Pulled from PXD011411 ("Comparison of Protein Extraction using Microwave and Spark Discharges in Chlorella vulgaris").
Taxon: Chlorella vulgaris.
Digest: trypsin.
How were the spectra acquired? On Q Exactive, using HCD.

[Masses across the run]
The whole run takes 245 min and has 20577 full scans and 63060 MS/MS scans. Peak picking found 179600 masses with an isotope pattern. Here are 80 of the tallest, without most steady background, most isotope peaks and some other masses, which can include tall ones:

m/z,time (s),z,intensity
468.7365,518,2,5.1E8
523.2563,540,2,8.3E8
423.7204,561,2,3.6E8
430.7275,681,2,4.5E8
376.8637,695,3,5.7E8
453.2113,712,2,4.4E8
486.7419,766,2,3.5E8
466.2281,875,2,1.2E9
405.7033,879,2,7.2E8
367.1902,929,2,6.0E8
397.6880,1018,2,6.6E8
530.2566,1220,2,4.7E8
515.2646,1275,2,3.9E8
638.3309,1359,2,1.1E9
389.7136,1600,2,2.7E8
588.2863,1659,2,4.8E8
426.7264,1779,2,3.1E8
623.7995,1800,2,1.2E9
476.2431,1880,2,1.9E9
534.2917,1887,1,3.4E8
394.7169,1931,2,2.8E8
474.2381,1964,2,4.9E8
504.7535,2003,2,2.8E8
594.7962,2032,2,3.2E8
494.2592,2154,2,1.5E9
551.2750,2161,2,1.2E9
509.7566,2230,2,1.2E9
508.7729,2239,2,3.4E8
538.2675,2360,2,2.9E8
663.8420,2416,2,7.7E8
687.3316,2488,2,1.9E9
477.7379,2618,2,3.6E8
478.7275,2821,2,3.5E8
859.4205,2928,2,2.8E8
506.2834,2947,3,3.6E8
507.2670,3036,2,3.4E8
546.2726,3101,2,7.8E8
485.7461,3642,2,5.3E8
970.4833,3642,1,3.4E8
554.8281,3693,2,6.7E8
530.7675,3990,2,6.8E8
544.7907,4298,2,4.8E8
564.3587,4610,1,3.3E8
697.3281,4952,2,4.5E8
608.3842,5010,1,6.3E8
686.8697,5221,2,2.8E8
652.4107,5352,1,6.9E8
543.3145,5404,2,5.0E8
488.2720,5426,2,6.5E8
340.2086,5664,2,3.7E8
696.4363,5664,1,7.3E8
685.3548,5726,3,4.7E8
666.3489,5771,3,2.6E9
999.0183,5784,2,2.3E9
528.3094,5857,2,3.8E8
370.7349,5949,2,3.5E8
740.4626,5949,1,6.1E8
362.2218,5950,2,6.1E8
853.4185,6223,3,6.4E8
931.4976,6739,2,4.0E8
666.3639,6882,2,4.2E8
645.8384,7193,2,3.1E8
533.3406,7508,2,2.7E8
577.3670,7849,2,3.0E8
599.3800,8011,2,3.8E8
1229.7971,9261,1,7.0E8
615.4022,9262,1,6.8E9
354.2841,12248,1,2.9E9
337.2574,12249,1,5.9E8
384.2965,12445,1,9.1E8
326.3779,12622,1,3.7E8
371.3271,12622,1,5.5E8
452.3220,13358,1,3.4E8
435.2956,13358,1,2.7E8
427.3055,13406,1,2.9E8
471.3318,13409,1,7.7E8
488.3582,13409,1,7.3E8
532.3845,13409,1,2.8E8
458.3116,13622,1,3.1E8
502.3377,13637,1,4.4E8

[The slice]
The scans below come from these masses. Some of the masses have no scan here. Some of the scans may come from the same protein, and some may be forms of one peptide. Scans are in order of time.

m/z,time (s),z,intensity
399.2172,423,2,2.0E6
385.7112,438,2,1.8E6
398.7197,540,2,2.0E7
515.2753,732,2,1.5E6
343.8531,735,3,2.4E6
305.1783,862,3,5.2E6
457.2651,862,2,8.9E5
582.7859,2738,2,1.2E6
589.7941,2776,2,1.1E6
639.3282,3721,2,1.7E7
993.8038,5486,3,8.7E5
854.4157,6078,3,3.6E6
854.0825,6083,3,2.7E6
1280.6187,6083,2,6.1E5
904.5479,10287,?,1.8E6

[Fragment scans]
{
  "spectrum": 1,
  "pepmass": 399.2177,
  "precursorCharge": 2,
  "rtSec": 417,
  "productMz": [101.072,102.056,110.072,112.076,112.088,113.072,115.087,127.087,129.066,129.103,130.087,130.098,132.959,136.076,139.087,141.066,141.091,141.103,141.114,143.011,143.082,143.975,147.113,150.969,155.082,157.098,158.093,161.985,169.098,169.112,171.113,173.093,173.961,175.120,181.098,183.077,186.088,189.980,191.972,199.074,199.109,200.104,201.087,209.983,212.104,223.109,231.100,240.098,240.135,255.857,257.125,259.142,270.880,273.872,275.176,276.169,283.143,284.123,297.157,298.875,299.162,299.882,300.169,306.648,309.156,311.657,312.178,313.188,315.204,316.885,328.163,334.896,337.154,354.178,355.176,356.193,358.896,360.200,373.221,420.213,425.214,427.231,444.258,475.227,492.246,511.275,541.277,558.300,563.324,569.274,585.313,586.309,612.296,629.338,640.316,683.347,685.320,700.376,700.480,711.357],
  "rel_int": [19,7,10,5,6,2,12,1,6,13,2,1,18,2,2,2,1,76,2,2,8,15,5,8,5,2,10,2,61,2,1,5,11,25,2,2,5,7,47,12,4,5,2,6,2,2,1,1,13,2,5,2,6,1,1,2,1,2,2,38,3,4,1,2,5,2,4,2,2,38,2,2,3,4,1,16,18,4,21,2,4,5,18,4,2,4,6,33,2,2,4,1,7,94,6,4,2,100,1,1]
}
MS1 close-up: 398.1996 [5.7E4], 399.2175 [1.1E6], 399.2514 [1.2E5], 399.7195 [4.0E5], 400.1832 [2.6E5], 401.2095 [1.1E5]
Rank 1: PAANAPTR (0.99)
From: Uncharacterized protein (D9Q98_008923, A0A9D4YTE1)
Annotation:
  112.09 Imm-R-NH3
  115.09 AA-CO internal
  141.10 a2
  143.08 AA internal
  158.09 y1-NH3
  169.10 b2
  171.11 PT-CO internal
  175.12 y1
  181.10 PT-H2O internal
  186.09 AN internal
  199.11 PT internal
  240.14 b3
  257.13 AAN internal
  259.14 y2-NH3
  276.17 y2
  283.14 NAP internal
  328.16 AANA internal
  337.15 b4-NH3
  354.18 b4
  356.19 y3-NH3
  373.22 y3
  425.21 b5
  427.23 y4-NH3
  444.26 y4
  541.28 y5-NH3
  558.30 y5
  629.34 y6
  683.35 y7-NH3
  700.38 y7

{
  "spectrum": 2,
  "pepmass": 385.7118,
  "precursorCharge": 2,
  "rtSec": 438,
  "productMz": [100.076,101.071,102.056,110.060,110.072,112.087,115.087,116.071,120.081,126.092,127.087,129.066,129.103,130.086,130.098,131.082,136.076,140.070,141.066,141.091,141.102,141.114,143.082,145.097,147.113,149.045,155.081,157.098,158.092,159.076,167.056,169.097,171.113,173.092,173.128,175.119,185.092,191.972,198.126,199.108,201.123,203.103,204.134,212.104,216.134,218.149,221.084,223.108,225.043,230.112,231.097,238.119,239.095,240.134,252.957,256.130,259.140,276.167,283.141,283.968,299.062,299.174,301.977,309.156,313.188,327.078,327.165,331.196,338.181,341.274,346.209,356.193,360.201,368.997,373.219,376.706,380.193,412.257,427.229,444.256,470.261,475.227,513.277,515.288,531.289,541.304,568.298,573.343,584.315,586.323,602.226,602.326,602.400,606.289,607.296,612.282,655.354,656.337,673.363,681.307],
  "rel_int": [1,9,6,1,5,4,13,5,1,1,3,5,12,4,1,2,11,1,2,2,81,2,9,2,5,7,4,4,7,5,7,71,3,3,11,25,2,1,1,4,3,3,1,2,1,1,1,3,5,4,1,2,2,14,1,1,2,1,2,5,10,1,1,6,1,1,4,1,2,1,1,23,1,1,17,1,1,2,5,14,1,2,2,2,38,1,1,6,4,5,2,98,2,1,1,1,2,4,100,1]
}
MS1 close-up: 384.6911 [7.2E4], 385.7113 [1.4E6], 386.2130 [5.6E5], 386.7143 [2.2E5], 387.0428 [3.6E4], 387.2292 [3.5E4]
Rank 1: PAASAPTR (0.99)
From: Uncharacterized protein (D9Q98_008923, A0A9D4YTE1)
Annotation:
  112.09 Imm-R-NH3
  115.09 AA-CO internal
  131.08 AS-CO internal
  141.07 AS-H2O internal
  141.10 a2
  143.08 AA internal
  158.09 y1-NH3
  159.08 AS internal
  169.10 b2
  171.11 PT-CO internal
  175.12 y1
  199.11 PT internal
  212.10 AAS-H2O internal
  230.11 AAS internal
  238.12 SAP-H2O internal
  240.13 b3
  256.13 SAP internal
  259.14 y2-NH3
  276.17 y2
  299.17 a4
  309.16 b4-H2O
  327.17 b4
  356.19 y3-NH3
  373.22 y3
  376.71 precursor-H2O²⁺
  380.19 b5-H2O
  427.23 y4-NH3
  444.26 y4
  513.28 y5-H2O
  531.29 y5
  584.32 y6-H2O
  602.33 y6
  655.35 y7-H2O
  656.34 y7-NH3
  673.36 y7

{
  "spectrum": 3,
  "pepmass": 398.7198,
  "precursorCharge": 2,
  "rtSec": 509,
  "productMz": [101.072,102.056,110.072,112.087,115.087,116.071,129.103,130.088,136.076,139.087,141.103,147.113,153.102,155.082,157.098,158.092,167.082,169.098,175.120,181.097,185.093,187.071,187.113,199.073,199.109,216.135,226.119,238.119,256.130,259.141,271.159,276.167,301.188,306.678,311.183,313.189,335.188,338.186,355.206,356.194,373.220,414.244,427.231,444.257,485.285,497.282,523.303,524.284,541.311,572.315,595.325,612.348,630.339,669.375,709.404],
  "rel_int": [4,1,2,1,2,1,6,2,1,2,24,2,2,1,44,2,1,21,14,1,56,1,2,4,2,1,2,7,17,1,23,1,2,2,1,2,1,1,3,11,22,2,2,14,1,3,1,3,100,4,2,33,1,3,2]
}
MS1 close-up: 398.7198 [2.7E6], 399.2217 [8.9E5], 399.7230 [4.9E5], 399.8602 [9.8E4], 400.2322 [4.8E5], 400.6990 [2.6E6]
Rank 1: SPAPAPTR (0.99)
From: Uncharacterized protein (D9Q98_008923, A0A9D4YTE1)
Annotation:
  112.09 Imm-R-NH3
  141.10 PA-CO internal
  157.10 a2
  158.09 y1-NH3
  167.08 b2-H2O
  169.10 PA internal
  175.12 y1
  181.10 PT-H2O internal
  185.09 b2
  199.11 PT internal
  238.12 b3-H2O
  256.13 b3
  259.14 y2-NH3
  271.16 y5²⁺
  276.17 y2
  306.68 y6²⁺
  355.21 y7²⁺
  356.19 y3-NH3
  373.22 y3
  427.23 y4-NH3
  444.26 y4
  523.30 y5-H2O
  524.28 y5-NH3
  541.31 y5
  595.33 y6-NH3
  612.35 y6
  709.40 y7

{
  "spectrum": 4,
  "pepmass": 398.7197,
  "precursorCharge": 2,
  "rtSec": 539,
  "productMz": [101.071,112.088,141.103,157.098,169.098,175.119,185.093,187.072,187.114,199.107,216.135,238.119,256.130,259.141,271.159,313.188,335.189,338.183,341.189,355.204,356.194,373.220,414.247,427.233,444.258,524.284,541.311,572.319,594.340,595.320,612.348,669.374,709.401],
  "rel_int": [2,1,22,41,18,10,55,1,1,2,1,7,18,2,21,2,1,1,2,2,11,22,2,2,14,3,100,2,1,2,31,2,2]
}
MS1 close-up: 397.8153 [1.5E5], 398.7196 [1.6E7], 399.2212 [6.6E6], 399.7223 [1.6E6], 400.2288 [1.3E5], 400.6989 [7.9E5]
Same precursor as scan 3. Shared peaks include scan 3's y1, y3, y4, y5, y5²⁺, y6, y7 and y7²⁺.
Rank 1: SPAPAPTR (0.99)
From: Uncharacterized protein (D9Q98_008923, A0A9D4YTE1)
Annotation:
  112.09 Imm-R-NH3
  141.10 PA-CO internal
  157.10 a2
  169.10 PA internal
  175.12 y1
  185.09 b2
  199.11 PT internal
  238.12 b3-H2O
  256.13 b3
  259.14 y2-NH3
  271.16 y5²⁺
  355.20 y7²⁺
  356.19 y3-NH3
  373.22 y3
  427.23 y4-NH3
  444.26 y4
  524.28 y5-NH3
  541.31 y5
  594.34 y6-H2O
  595.32 y6-NH3
  612.35 y6
  709.40 y7

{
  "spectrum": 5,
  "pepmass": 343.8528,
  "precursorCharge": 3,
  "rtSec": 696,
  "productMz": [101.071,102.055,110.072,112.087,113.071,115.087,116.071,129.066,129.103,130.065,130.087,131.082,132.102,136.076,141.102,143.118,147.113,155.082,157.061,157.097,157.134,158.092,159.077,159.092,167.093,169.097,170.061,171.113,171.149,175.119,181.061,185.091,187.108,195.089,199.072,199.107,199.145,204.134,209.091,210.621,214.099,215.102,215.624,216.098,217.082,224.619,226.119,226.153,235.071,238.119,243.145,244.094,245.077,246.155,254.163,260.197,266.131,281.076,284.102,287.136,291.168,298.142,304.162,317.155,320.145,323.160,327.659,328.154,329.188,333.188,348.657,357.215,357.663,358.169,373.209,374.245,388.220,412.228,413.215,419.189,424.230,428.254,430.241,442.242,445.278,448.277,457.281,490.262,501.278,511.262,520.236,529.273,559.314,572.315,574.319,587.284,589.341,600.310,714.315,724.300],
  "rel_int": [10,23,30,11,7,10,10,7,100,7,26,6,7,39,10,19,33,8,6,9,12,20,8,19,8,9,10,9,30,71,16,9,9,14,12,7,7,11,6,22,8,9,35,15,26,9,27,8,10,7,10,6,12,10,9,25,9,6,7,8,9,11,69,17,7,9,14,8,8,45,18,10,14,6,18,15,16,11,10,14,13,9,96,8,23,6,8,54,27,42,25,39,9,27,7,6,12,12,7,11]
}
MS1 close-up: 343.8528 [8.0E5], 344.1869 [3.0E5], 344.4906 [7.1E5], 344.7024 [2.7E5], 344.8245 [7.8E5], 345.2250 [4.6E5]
Rank 1: RPTSSAPSAR (0.99)
From: Uncharacterized protein (D9Q98_008923, A0A9D4YTE1)
Annotation:
  112.09 Imm-R-NH3
  158.09 y1-NH3
  175.12 y1
  215.62 y4²⁺
  246.16 y2
  254.16 b2
  333.19 y3
  412.23 y4-H2O
  413.22 y4-NH3
  424.23 b4-H2O
  430.24 y4
  442.24 b4
  501.28 y5
  511.26 b5-H2O
  529.27 b5
  572.32 a6
  600.31 b6

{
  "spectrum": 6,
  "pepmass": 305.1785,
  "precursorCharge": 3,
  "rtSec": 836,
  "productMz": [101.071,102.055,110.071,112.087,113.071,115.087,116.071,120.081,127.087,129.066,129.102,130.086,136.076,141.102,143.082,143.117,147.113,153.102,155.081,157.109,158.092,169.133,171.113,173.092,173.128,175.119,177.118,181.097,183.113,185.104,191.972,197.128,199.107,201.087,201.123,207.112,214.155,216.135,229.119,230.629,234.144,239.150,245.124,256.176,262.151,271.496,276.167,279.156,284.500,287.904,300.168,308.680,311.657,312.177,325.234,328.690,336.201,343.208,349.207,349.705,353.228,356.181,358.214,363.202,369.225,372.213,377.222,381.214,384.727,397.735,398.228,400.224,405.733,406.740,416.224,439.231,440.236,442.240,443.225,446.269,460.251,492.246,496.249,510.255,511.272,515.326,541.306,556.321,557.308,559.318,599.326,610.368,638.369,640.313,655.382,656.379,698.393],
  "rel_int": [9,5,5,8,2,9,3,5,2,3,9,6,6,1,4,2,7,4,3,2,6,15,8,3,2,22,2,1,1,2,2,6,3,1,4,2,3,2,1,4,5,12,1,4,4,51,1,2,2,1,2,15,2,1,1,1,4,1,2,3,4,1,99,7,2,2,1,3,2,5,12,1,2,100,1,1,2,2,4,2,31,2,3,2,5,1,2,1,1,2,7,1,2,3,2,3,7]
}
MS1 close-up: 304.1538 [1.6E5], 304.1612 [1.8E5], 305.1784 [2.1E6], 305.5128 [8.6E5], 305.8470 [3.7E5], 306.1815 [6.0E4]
Rank 1: TPVRPTSR (0.99)
From: Uncharacterized protein (D9Q98_008923, A0A9D4YTE1)
Annotation:
  112.09 Imm-R-NH3
  157.11 y1-H2O
  158.09 y1-NH3
  169.13 PV-CO internal
  171.11 a2
  175.12 y1
  181.10 b2-H2O
  197.13 PV internal
  199.11 b2
  230.63 y4²⁺
  245.12 y2-NH3
  256.18 VR internal
  262.15 y2
  271.50 y7³⁺
  276.17 b5²⁺
  300.17 y5-NH3²⁺
  308.68 y5²⁺
  349.21 y6-H2O²⁺
  349.71 y6-NH3²⁺
  353.23 PVR internal
  358.21 y6²⁺
  363.20 y3
  397.74 y7-H2O²⁺
  398.23 y7-NH3²⁺
  406.74 y7²⁺
  442.24 y4-H2O
  443.23 y4-NH3
  460.25 y4
  599.33 y5-NH3
  698.39 y6-NH3

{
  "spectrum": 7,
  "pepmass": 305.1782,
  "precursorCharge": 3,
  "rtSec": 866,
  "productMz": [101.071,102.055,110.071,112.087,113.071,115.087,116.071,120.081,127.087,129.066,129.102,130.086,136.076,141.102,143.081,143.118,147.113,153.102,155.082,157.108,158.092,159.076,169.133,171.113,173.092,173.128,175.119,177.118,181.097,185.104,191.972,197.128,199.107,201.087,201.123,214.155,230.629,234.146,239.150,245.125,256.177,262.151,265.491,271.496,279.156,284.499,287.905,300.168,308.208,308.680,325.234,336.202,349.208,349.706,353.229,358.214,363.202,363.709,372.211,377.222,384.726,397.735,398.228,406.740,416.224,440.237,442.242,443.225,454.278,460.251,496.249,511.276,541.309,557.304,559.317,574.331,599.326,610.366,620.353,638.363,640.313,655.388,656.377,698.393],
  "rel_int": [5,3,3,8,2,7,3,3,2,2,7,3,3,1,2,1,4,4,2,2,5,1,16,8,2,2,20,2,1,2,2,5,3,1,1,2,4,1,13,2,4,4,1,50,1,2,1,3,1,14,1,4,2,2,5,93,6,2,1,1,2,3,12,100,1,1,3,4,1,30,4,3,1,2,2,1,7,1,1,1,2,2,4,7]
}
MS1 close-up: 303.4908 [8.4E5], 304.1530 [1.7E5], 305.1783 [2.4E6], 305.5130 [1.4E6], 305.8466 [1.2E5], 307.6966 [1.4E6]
Same precursor as scan 6. Recurring here: that scan's y2, y3, y4, y4²⁺, y5²⁺, y6²⁺, y7²⁺ and y7³⁺.
Rank 1: TPVRPTSR (0.99)
From: Uncharacterized protein (D9Q98_008923, A0A9D4YTE1)
Annotation:
  112.09 Imm-R-NH3
  157.11 y1-H2O
  158.09 y1-NH3
  169.13 PV-CO internal
  171.11 a2
  175.12 y1
  181.10 b2-H2O
  197.13 PV internal
  199.11 b2
  230.63 y4²⁺
  245.13 y2-NH3
  256.18 VR internal
  262.15 y2
  271.50 y7³⁺
  300.17 y5-NH3²⁺
  308.68 y5²⁺
  349.21 y6-H2O²⁺
  353.23 PVR internal
  358.21 y6²⁺
  363.20 y3
  397.74 y7-H2O²⁺
  398.23 y7-NH3²⁺
  406.74 y7²⁺
  442.24 y4-H2O
  443.23 y4-NH3
  454.28 b4
  460.25 y4
  599.33 y5-NH3
  638.36 PVRPTS internal
  698.39 y6-NH3

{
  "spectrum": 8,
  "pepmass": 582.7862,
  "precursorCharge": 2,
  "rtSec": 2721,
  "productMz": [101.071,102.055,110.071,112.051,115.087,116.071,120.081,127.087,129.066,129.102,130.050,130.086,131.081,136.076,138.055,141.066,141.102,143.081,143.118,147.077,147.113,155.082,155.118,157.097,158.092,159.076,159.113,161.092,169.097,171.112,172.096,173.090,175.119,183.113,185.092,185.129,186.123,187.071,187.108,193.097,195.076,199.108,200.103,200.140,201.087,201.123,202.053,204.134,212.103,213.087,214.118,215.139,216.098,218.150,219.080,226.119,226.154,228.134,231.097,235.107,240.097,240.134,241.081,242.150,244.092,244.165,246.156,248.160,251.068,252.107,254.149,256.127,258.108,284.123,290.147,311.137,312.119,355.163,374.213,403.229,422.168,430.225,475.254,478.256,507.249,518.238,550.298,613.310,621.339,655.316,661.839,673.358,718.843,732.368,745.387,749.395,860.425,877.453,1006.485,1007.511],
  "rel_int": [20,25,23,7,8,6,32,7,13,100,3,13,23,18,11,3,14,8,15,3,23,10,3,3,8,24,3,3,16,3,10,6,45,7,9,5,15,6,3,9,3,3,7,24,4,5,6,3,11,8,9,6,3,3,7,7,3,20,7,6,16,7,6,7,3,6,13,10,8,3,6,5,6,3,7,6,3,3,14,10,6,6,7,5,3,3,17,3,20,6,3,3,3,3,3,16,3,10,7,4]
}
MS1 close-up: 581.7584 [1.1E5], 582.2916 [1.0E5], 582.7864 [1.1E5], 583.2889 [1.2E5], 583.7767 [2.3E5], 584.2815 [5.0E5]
Rank 1: SAEQQAFLDR (0.99)
From: Uncharacterized protein (D9Q98_008923, A0A9D4YTE1)
Annotation:
  101.07 Imm-Q
  102.06 Imm-E
  120.08 Imm-F
  131.08 a2
  141.07 b2-H2O
  158.09 y1-NH3
  159.08 b2
  175.12 y1
  290.15 y2
  403.23 y3
  430.23 y7-H2O²⁺
  550.30 y4
  621.34 y5
  732.37 y6-NH3
  749.40 y6
  860.43 y7-NH3
  877.45 y7
  1006.49 y8

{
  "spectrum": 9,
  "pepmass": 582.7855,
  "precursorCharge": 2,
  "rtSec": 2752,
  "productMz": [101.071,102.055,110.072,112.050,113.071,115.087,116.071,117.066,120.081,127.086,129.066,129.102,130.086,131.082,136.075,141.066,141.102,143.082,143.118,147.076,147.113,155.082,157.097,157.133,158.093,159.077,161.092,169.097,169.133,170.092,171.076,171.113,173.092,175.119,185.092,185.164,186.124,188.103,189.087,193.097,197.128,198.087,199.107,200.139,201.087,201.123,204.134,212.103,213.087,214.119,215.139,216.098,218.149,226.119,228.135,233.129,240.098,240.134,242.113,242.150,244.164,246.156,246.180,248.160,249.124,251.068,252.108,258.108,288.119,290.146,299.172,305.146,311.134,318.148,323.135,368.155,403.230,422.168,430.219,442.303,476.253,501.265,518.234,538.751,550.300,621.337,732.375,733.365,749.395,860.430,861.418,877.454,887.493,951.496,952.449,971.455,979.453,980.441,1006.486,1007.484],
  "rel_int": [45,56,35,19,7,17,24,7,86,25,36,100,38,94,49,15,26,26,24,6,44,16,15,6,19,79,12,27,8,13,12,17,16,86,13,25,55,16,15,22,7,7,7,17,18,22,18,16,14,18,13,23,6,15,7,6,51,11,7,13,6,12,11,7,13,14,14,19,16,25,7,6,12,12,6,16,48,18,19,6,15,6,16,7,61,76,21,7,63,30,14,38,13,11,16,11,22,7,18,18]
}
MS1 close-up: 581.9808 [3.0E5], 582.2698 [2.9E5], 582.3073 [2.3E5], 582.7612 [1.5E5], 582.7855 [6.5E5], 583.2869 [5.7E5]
Same precursor as scan 8. Shared peaks include that scan's b2, y1, y2, y3, y4, y5, y6 and y7.
Rank 1: SAEQQAFLDR (0.99)
From: Uncharacterized protein (D9Q98_008923, A0A9D4YTE1)
Annotation:
  101.07 Imm-Q
  102.06 Imm-E
  120.08 Imm-F
  131.08 a2
  141.07 b2-H2O
  158.09 y1-NH3
  159.08 b2
  175.12 y1
  288.12 b3
  290.15 y2
  403.23 y3
  550.30 y4
  621.34 y5
  732.38 y6-NH3
  749.40 y6
  860.43 y7-NH3
  877.45 y7

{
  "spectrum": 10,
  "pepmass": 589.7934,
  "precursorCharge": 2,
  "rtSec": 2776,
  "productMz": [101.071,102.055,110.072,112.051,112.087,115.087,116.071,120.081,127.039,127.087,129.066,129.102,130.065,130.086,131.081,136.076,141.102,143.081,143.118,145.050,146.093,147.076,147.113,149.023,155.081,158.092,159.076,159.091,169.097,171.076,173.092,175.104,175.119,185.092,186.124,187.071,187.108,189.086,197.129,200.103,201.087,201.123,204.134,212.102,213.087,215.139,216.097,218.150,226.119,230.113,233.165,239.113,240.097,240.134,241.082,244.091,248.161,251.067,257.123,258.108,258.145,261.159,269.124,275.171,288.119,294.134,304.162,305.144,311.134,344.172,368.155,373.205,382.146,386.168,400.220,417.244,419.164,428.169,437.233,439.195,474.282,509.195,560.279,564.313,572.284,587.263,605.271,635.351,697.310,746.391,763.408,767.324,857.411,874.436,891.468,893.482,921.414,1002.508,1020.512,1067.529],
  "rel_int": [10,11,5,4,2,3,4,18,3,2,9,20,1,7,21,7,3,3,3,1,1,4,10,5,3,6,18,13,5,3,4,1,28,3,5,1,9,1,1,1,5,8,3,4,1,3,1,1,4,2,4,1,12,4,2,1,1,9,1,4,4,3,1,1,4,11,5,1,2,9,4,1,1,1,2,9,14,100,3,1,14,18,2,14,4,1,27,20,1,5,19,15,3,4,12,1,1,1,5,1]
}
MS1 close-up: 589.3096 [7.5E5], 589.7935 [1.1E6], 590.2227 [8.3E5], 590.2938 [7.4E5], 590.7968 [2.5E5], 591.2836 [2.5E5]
Rank 1: SAEQQAFLER (0.99)
From: Uncharacterized protein (D9Q98_008923, A0A9D4YTE1)
Annotation:
  101.07 Imm-Q
  102.06 Imm-E
  112.09 Imm-R-NH3
  120.08 Imm-F
  131.08 a2
  158.09 y1-NH3
  159.08 b2
  175.12 y1
  288.12 b3
  304.16 y2
  368.16 EQQ-H2O internal
  373.21 y6-H2O²⁺
  386.17 EQQ internal
  400.22 y3-NH3
  417.24 y3
  437.23 y7-H2O²⁺
  564.31 y4
  635.35 y5
  763.41 y6
  857.41 b8-H2O
  874.44 y7-NH3
  891.47 y7
  1002.51 y8-H2O
  1020.51 y8

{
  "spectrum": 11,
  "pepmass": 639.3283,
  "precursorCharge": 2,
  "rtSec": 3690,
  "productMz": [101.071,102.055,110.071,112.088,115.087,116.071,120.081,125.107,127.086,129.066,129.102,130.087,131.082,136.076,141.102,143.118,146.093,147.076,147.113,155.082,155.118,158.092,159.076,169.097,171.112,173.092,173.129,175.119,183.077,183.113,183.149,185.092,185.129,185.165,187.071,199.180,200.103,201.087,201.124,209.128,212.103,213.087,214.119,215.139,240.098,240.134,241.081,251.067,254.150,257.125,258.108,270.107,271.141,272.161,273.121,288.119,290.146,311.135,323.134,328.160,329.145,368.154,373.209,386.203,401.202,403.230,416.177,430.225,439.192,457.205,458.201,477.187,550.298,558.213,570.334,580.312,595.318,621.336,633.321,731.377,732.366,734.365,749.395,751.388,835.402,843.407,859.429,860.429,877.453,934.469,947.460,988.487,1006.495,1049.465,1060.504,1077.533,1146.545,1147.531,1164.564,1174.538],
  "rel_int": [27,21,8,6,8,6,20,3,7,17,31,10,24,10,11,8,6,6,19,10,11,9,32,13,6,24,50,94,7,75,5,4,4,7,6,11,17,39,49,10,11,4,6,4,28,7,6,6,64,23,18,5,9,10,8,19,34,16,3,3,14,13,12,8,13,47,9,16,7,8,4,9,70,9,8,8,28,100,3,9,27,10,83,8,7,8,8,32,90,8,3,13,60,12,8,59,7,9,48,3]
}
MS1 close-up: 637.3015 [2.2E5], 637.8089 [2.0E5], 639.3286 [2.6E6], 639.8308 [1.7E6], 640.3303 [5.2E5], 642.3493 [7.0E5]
Compared with scan 8, the neutral mass is about 113.08 Da heavier. Recurring here: that scan's y1, y2, y3, y4, y5, y6, y7 and y8. Moved by the same mass: scan 8's b2 to 272.16 (b3 here).
Rank 1: LSAEQQAFLDR (0.99)
From: Uncharacterized protein (D9Q98_008923, A0A9D4YTE1)
Annotation:
  101.07 Imm-Q
  102.06 Imm-E
  112.09 Imm-R-NH3
  120.08 Imm-F
  131.08 SA-CO internal
  158.09 y1-NH3
  159.08 SA internal
  173.09 AE-CO internal
  173.13 a2
  175.12 y1
  183.08 AE-H2O internal
  183.11 b2-H2O
  200.10 QA internal
  201.09 AE internal
  201.12 b2
  240.10 EQ-H2O internal
  254.15 b3-H2O
  257.13 QQ internal
  258.11 EQ internal
  270.11 SAE-H2O internal
  272.16 b3
  273.12 y2-NH3
  288.12 SAE internal
  290.15 y2
  311.14 AEQ-H2O internal
  328.16 QQA internal
  329.15 AEQ internal
  373.21 a4
  386.20 y3-NH3
  401.20 b4
  403.23 y3
  416.18 SAEQ internal
  430.23 y7-H2O²⁺
  457.21 AEQQ internal
  550.30 y4
  621.34 y5
  731.38 y6-H2O
  732.37 y6-NH3
  749.40 y6
  860.43 y7-NH3
  877.45 y7
  988.49 y8-H2O
  1006.50 y8
  1060.50 y9-NH3
  1077.53 y9
  1146.55 y10-H2O
  1147.53 y10-NH3
  1164.56 y10

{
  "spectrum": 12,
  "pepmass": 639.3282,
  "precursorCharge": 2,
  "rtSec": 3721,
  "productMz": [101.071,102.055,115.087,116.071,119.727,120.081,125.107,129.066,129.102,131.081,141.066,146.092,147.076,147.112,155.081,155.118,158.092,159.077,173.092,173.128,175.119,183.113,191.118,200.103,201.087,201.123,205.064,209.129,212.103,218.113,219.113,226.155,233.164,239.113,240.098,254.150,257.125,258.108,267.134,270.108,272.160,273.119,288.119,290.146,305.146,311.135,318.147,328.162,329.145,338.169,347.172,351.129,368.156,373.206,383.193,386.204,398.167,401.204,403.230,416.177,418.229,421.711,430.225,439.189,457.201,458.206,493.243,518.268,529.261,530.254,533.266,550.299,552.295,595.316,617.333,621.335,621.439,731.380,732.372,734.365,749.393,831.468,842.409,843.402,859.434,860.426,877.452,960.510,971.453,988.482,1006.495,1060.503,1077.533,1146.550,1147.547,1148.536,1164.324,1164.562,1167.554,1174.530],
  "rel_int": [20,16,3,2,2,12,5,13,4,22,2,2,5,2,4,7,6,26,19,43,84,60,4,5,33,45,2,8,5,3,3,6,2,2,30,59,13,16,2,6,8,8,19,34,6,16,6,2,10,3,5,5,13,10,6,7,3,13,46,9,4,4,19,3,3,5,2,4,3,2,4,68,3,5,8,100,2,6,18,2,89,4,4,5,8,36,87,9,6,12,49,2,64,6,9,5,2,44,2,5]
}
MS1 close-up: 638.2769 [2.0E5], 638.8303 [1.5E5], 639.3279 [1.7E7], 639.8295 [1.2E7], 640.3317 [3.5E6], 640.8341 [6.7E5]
The same precursor as scan 11. The peaks in common include that scan's y3, y4, y5, y6, y7, y8, y9 and y10.
Rank 1: LSAEQQAFLDR (0.99)
From: Uncharacterized protein (D9Q98_008923, A0A9D4YTE1)
Annotation:
  101.07 Imm-Q
  102.06 Imm-E
  120.08 Imm-F
  131.08 SA-CO internal
  141.07 SA-H2O internal
  158.09 y1-NH3
  159.08 SA internal
  173.09 AE-CO internal
  173.13 a2
  175.12 y1
  183.11 b2-H2O
  191.12 AF-CO internal
  200.10 QA internal
  201.09 AE internal
  201.12 b2
  219.11 AF internal
  240.10 EQ-H2O internal
  254.15 b3-H2O
  257.13 QQ internal
  258.11 EQ internal
  270.11 SAE-H2O internal
  272.16 b3
  273.12 y2-NH3
  288.12 SAE internal
  290.15 y2
  311.14 AEQ-H2O internal
  328.16 QQA internal
  329.15 AEQ internal
  347.17 QAF internal
  373.21 a4
  383.19 b4-H2O
  386.20 y3-NH3
  401.20 b4
  403.23 y3
  416.18 SAEQ internal
  430.23 y7-H2O²⁺
  457.20 AEQQ internal
  529.26 b5
  533.27 y4-NH3
  550.30 y4
  621.34 y5
  731.38 y6-H2O
  732.37 y6-NH3
  749.39 y6
  859.43 y7-H2O
  860.43 y7-NH3
  877.45 y7
  988.48 y8-H2O
  1006.50 y8
  1060.50 y9-NH3
  1077.53 y9
  1146.55 y10-H2O
  1147.55 y10-NH3
  1164.56 y10

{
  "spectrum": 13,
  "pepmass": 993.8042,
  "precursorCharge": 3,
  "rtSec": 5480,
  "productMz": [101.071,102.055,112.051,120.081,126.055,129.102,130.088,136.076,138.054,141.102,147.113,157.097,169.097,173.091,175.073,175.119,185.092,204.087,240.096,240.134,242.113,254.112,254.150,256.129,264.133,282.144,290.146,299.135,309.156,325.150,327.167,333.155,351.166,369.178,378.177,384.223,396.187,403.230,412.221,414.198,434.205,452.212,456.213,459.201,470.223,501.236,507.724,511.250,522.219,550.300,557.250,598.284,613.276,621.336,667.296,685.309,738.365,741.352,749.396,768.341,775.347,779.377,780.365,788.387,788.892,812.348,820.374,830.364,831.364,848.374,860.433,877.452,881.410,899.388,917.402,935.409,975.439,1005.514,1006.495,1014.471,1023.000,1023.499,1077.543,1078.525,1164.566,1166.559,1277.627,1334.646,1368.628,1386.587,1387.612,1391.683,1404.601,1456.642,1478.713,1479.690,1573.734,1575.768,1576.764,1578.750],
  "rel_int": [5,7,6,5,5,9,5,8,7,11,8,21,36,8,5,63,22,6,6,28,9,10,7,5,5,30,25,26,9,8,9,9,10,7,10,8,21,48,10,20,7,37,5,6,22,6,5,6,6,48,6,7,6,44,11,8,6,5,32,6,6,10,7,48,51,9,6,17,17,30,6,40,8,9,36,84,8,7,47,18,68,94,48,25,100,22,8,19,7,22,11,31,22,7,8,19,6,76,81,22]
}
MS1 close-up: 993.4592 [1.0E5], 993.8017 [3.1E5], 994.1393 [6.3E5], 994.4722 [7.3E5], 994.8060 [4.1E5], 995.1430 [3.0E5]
Relative to scan 11, this peptide measures about 1701.75 Da heavier. Recurring here: that scan's y3, y4, y5, y6, y7, y8, y9 and y10.
Rank 1: PAASSPSSYSPPSSTPSGGLSAEQQAFLDR (0.99)
From: Uncharacterized protein (D9Q98_008923, A0A9D4YTE1)
Annotation:
  101.07 Imm-Q
  102.06 Imm-E
  120.08 Imm-F
  136.08 Imm-Y
  141.10 a2
  157.10 SP-CO internal
  169.10 b2
  175.12 y1
  185.09 SP internal
  240.13 b3
  242.11 PSG internal
  264.13 SPP-H2O internal
  282.14 SPP internal
  290.15 y2
  299.14 PSGG internal
  309.16 b4-H2O
  327.17 b4
  369.18 SPPS internal
  396.19 b5-H2O
  403.23 y3
  412.22 PSGGL internal
  414.20 b5
  470.22 PPSST internal
  511.25 b6
  522.22 PSSYS internal
  550.30 y4
  598.28 b7
  621.34 y5
  667.30 b8-H2O
  685.31 b8
  749.40 y6
  779.38 y15-H2O²⁺
  788.39 y15²⁺
  788.89 y15²⁺ 13C
  830.36 b9-H2O
  831.36 b9-H2O 13C
  848.37 b9
  860.43 y7-NH3
  877.45 y7
  917.40 b10-H2O
  935.41 b10
  1006.50 y8
  1023.00 y20²⁺
  1023.50 y20²⁺ 13C
  1077.54 y9
  1164.57 y10
  1391.68 y13
  1478.71 y14
  1575.77 y15
  1576.76 y15 13C

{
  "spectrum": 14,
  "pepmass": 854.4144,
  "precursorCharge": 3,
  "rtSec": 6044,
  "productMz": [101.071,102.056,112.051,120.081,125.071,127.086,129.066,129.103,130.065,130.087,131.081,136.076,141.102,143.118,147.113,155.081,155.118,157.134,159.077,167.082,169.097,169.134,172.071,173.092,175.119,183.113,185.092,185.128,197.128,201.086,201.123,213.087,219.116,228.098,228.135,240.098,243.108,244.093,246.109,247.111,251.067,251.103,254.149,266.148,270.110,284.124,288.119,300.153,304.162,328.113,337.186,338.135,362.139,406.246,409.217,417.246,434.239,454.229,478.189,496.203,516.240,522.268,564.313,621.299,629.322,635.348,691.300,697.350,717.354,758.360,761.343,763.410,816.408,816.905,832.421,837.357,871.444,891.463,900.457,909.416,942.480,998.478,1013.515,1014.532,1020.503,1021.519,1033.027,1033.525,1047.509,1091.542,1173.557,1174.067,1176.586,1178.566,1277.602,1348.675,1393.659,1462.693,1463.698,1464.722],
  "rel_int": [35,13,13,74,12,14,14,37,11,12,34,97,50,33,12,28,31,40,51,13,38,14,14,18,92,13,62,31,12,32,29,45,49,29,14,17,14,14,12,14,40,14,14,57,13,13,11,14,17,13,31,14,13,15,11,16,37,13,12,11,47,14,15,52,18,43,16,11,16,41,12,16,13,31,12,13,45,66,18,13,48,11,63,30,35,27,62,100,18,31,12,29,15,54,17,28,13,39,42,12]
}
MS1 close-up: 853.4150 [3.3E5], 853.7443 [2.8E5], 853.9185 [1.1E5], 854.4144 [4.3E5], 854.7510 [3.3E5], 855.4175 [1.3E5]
Rank 1: SASYSPPAPAPAN[Deamidated]GLSAEQQAFLER picked at isotope +1 (0.90)
From: Uncharacterized protein (D9Q98_008923, A0A9D4YTE1)
Annotation:
  101.07 Imm-Q
  102.06 Imm-E
  120.08 Imm-F
  131.08 a2
  136.08 Imm-Y
  159.08 b2
  175.12 y1
  228.10 b3-H2O
  244.09 AN[Deamidated]G internal
  246.11 b3
  266.15 PPA internal
  270.11 SAE-H2O internal
  284.12 PAN[Deamidated] internal
  288.12 SAE internal
  304.16 y2
  337.19 PAPA internal
  338.14 SYS internal
  417.25 y3
  434.24 PPAPA internal
  454.23 PAN[Deamidated]GL internal
  478.19 b5-H2O
  496.20 b5
  564.31 y4
  635.35 y5
  761.34 b8
  763.41 y6
  816.41 y15²⁺
  816.91 y15²⁺ 13C
  891.46 y7
  900.46 y17²⁺
  1020.50 y8
  1033.03 y20²⁺
  1033.53 y20²⁺ 13C
  1091.54 y9
  1178.57 y10
  1348.68 y12
  1463.70 y13

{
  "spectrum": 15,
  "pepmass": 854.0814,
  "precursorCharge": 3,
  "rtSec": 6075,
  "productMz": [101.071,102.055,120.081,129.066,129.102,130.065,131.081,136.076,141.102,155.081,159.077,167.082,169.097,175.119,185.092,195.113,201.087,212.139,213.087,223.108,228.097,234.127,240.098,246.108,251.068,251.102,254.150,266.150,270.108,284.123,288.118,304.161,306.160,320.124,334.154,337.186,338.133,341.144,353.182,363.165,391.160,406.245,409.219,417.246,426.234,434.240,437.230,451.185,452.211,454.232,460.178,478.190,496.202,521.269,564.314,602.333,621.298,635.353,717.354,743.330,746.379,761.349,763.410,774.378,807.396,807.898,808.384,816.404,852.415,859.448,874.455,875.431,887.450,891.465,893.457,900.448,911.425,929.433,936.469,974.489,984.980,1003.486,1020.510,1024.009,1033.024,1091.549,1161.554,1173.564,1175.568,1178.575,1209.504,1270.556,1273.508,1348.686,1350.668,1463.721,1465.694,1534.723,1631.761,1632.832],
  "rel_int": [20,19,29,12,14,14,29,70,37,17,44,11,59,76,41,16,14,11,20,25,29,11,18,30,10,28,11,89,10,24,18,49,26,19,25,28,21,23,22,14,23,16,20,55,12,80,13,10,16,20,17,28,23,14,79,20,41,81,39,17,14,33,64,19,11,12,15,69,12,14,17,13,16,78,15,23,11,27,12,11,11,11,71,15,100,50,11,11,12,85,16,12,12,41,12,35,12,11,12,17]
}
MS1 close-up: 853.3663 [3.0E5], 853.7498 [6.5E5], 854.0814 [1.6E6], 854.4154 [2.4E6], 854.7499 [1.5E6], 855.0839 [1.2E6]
Compared with scan 10, the neutral mass is about 1381.65 Da heavier. The peaks in common include that scan's y1, y2, y3, y4, y5, y6, y7 and y8.
Rank 1: SASYSPPAPAPAN[Deamidated]GLSAEQQAFLER (0.98)
From: Uncharacterized protein (D9Q98_008923, A0A9D4YTE1)
Annotation:
  101.07 Imm-Q
  102.06 Imm-E
  120.08 Imm-F
  131.08 a2
  136.08 Imm-Y
  141.10 PA-CO internal
  159.08 b2
  167.08 SP-H2O internal
  169.10 PA internal
  175.12 y1
  185.09 SP internal
  195.11 PP internal
  201.09 AE internal
  223.11 SY-CO internal
  228.10 b3-H2O
  246.11 b3
  251.10 SY internal
  266.15 PPA internal
  270.11 SAE-H2O internal
  284.12 PAN[Deamidated] internal
  288.12 SAE internal
  304.16 y2
  320.12 SYS-H2O internal
  337.19 PAPA internal
  338.13 SYS internal
  341.14 PAN[Deamidated]G internal
  353.18 SPPA internal
  391.16 b4-H2O
  417.25 y3
  434.24 PPAPA internal
  437.23 y7-H2O²⁺
  452.21 PAPAN[Deamidated] internal
  454.23 PAN[Deamidated]GL internal
  478.19 b5-H2O
  496.20 b5
  564.31 y4
  635.35 y5
  743.33 b8-H2O
  746.38 y6-NH3
  761.35 b8
  763.41 y6
  807.40 y15-H2O²⁺
  807.90 y15-NH3²⁺
  816.40 y15²⁺
  891.47 y7
  900.45 y17²⁺
  911.43 b10-H2O
  929.43 b10
  1003.49 y8-NH3
  1020.51 y8
  1024.01 y20-H2O²⁺
  1033.02 y20²⁺
  1091.55 y9
  1161.55 y10-NH3
  1178.58 y10
  1348.69 y12
  1463.72 y13

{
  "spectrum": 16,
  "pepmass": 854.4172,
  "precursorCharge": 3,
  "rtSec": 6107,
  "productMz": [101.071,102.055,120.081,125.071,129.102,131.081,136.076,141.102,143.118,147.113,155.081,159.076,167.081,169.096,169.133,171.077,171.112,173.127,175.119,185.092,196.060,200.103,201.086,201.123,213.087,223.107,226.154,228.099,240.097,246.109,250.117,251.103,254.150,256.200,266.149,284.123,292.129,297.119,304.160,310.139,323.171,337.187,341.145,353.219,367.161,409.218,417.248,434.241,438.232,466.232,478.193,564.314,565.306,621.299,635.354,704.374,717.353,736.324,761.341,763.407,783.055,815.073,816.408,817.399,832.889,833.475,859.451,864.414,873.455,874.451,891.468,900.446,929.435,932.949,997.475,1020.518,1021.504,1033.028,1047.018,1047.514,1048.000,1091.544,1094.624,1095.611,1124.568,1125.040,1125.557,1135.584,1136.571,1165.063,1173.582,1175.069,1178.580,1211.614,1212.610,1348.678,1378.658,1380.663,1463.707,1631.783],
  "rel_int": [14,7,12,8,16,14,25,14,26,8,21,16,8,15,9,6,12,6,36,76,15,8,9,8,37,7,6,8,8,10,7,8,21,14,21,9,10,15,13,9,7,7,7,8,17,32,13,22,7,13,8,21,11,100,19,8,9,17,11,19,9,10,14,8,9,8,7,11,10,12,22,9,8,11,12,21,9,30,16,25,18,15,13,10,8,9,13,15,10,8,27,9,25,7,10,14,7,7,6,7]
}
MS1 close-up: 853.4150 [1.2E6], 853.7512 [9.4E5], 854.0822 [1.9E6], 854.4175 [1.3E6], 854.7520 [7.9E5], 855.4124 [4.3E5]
Rank 1: SASYSPPAPAPAN[Deamidated]GLSAEQQAFLER picked at isotope +1 (0.90)
From: Uncharacterized protein (D9Q98_008923, A0A9D4YTE1)
Annotation:
  101.07 Imm-Q
  102.06 Imm-E
  120.08 Imm-F
  131.08 a2
  136.08 Imm-Y
  159.08 b2
  175.12 y1
  228.10 b3-H2O
  246.11 b3
  266.15 PPA internal
  284.12 PAN[Deamidated] internal
  304.16 y2
  337.19 PAPA internal
  341.15 PAN[Deamidated]G internal
  417.25 y3
  434.24 PPAPA internal
  478.19 b5-H2O
  564.31 y4
  635.35 y5
  761.34 b8
  763.41 y6
  816.41 y15²⁺
  873.46 y7-H2O
  874.45 y7-NH3
  891.47 y7
  900.45 y17²⁺
  929.44 b10
  1020.52 y8
  1033.03 y20²⁺
  1091.54 y9
  1178.58 y10
  1348.68 y12
  1463.71 y13
  1631.78 y15

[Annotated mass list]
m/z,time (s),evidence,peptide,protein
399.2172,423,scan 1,PAANAPTR,Uncharacterized protein (A0A9D4YTE1)
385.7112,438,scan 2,PAASAPTR,Uncharacterized protein (A0A9D4YTE1)
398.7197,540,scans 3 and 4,SPAPAPTR,Uncharacterized protein (A0A9D4YTE1)
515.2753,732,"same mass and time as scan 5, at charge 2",RPTSSAPSAR,Uncharacterized protein (A0A9D4YTE1)
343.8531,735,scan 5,RPTSSAPSAR,Uncharacterized protein (A0A9D4YTE1)
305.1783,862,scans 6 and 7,TPVRPTSR,Uncharacterized protein (A0A9D4YTE1)
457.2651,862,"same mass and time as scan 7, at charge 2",TPVRPTSR,Uncharacterized protein (A0A9D4YTE1)
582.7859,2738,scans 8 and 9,SAEQQAFLDR,Uncharacterized protein (A0A9D4YTE1)
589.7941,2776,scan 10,SAEQQAFLER,Uncharacterized protein (A0A9D4YTE1)
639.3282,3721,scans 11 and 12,LSAEQQAFLDR,Uncharacterized protein (A0A9D4YTE1)
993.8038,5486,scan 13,PAASSPSSYSPPSSTPSGGLSAEQQAFLDR,Uncharacterized protein (A0A9D4YTE1)
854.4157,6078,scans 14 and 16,SASYSPPAPAPAN[Deamidated]GLSAEQQAFLER picked at isotope +1,Uncharacterized protein (A0A9D4YTE1)
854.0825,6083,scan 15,SASYSPPAPAPAN[Deamidated]GLSAEQQAFLER,Uncharacterized protein (A0A9D4YTE1)
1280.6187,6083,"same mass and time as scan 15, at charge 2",SASYSPPAPAPAN[Deamidated]GLSAEQQAFLER,Uncharacterized protein (A0A9D4YTE1)
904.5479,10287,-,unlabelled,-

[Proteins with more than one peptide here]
- Scans 1, 2, 3, 4, 5, 6, 7, 8, 9, 10, 11, 12, 13, 14, 15 and 16: 10 peptides of Uncharacterized protein (D9Q98_008923, A0A9D4YTE1). These scans cover residues 38-48, 56-63, 71-80, 98-107, 114-121, 129-136, 142-171, 209-233 and 240-247 of its 388 residues.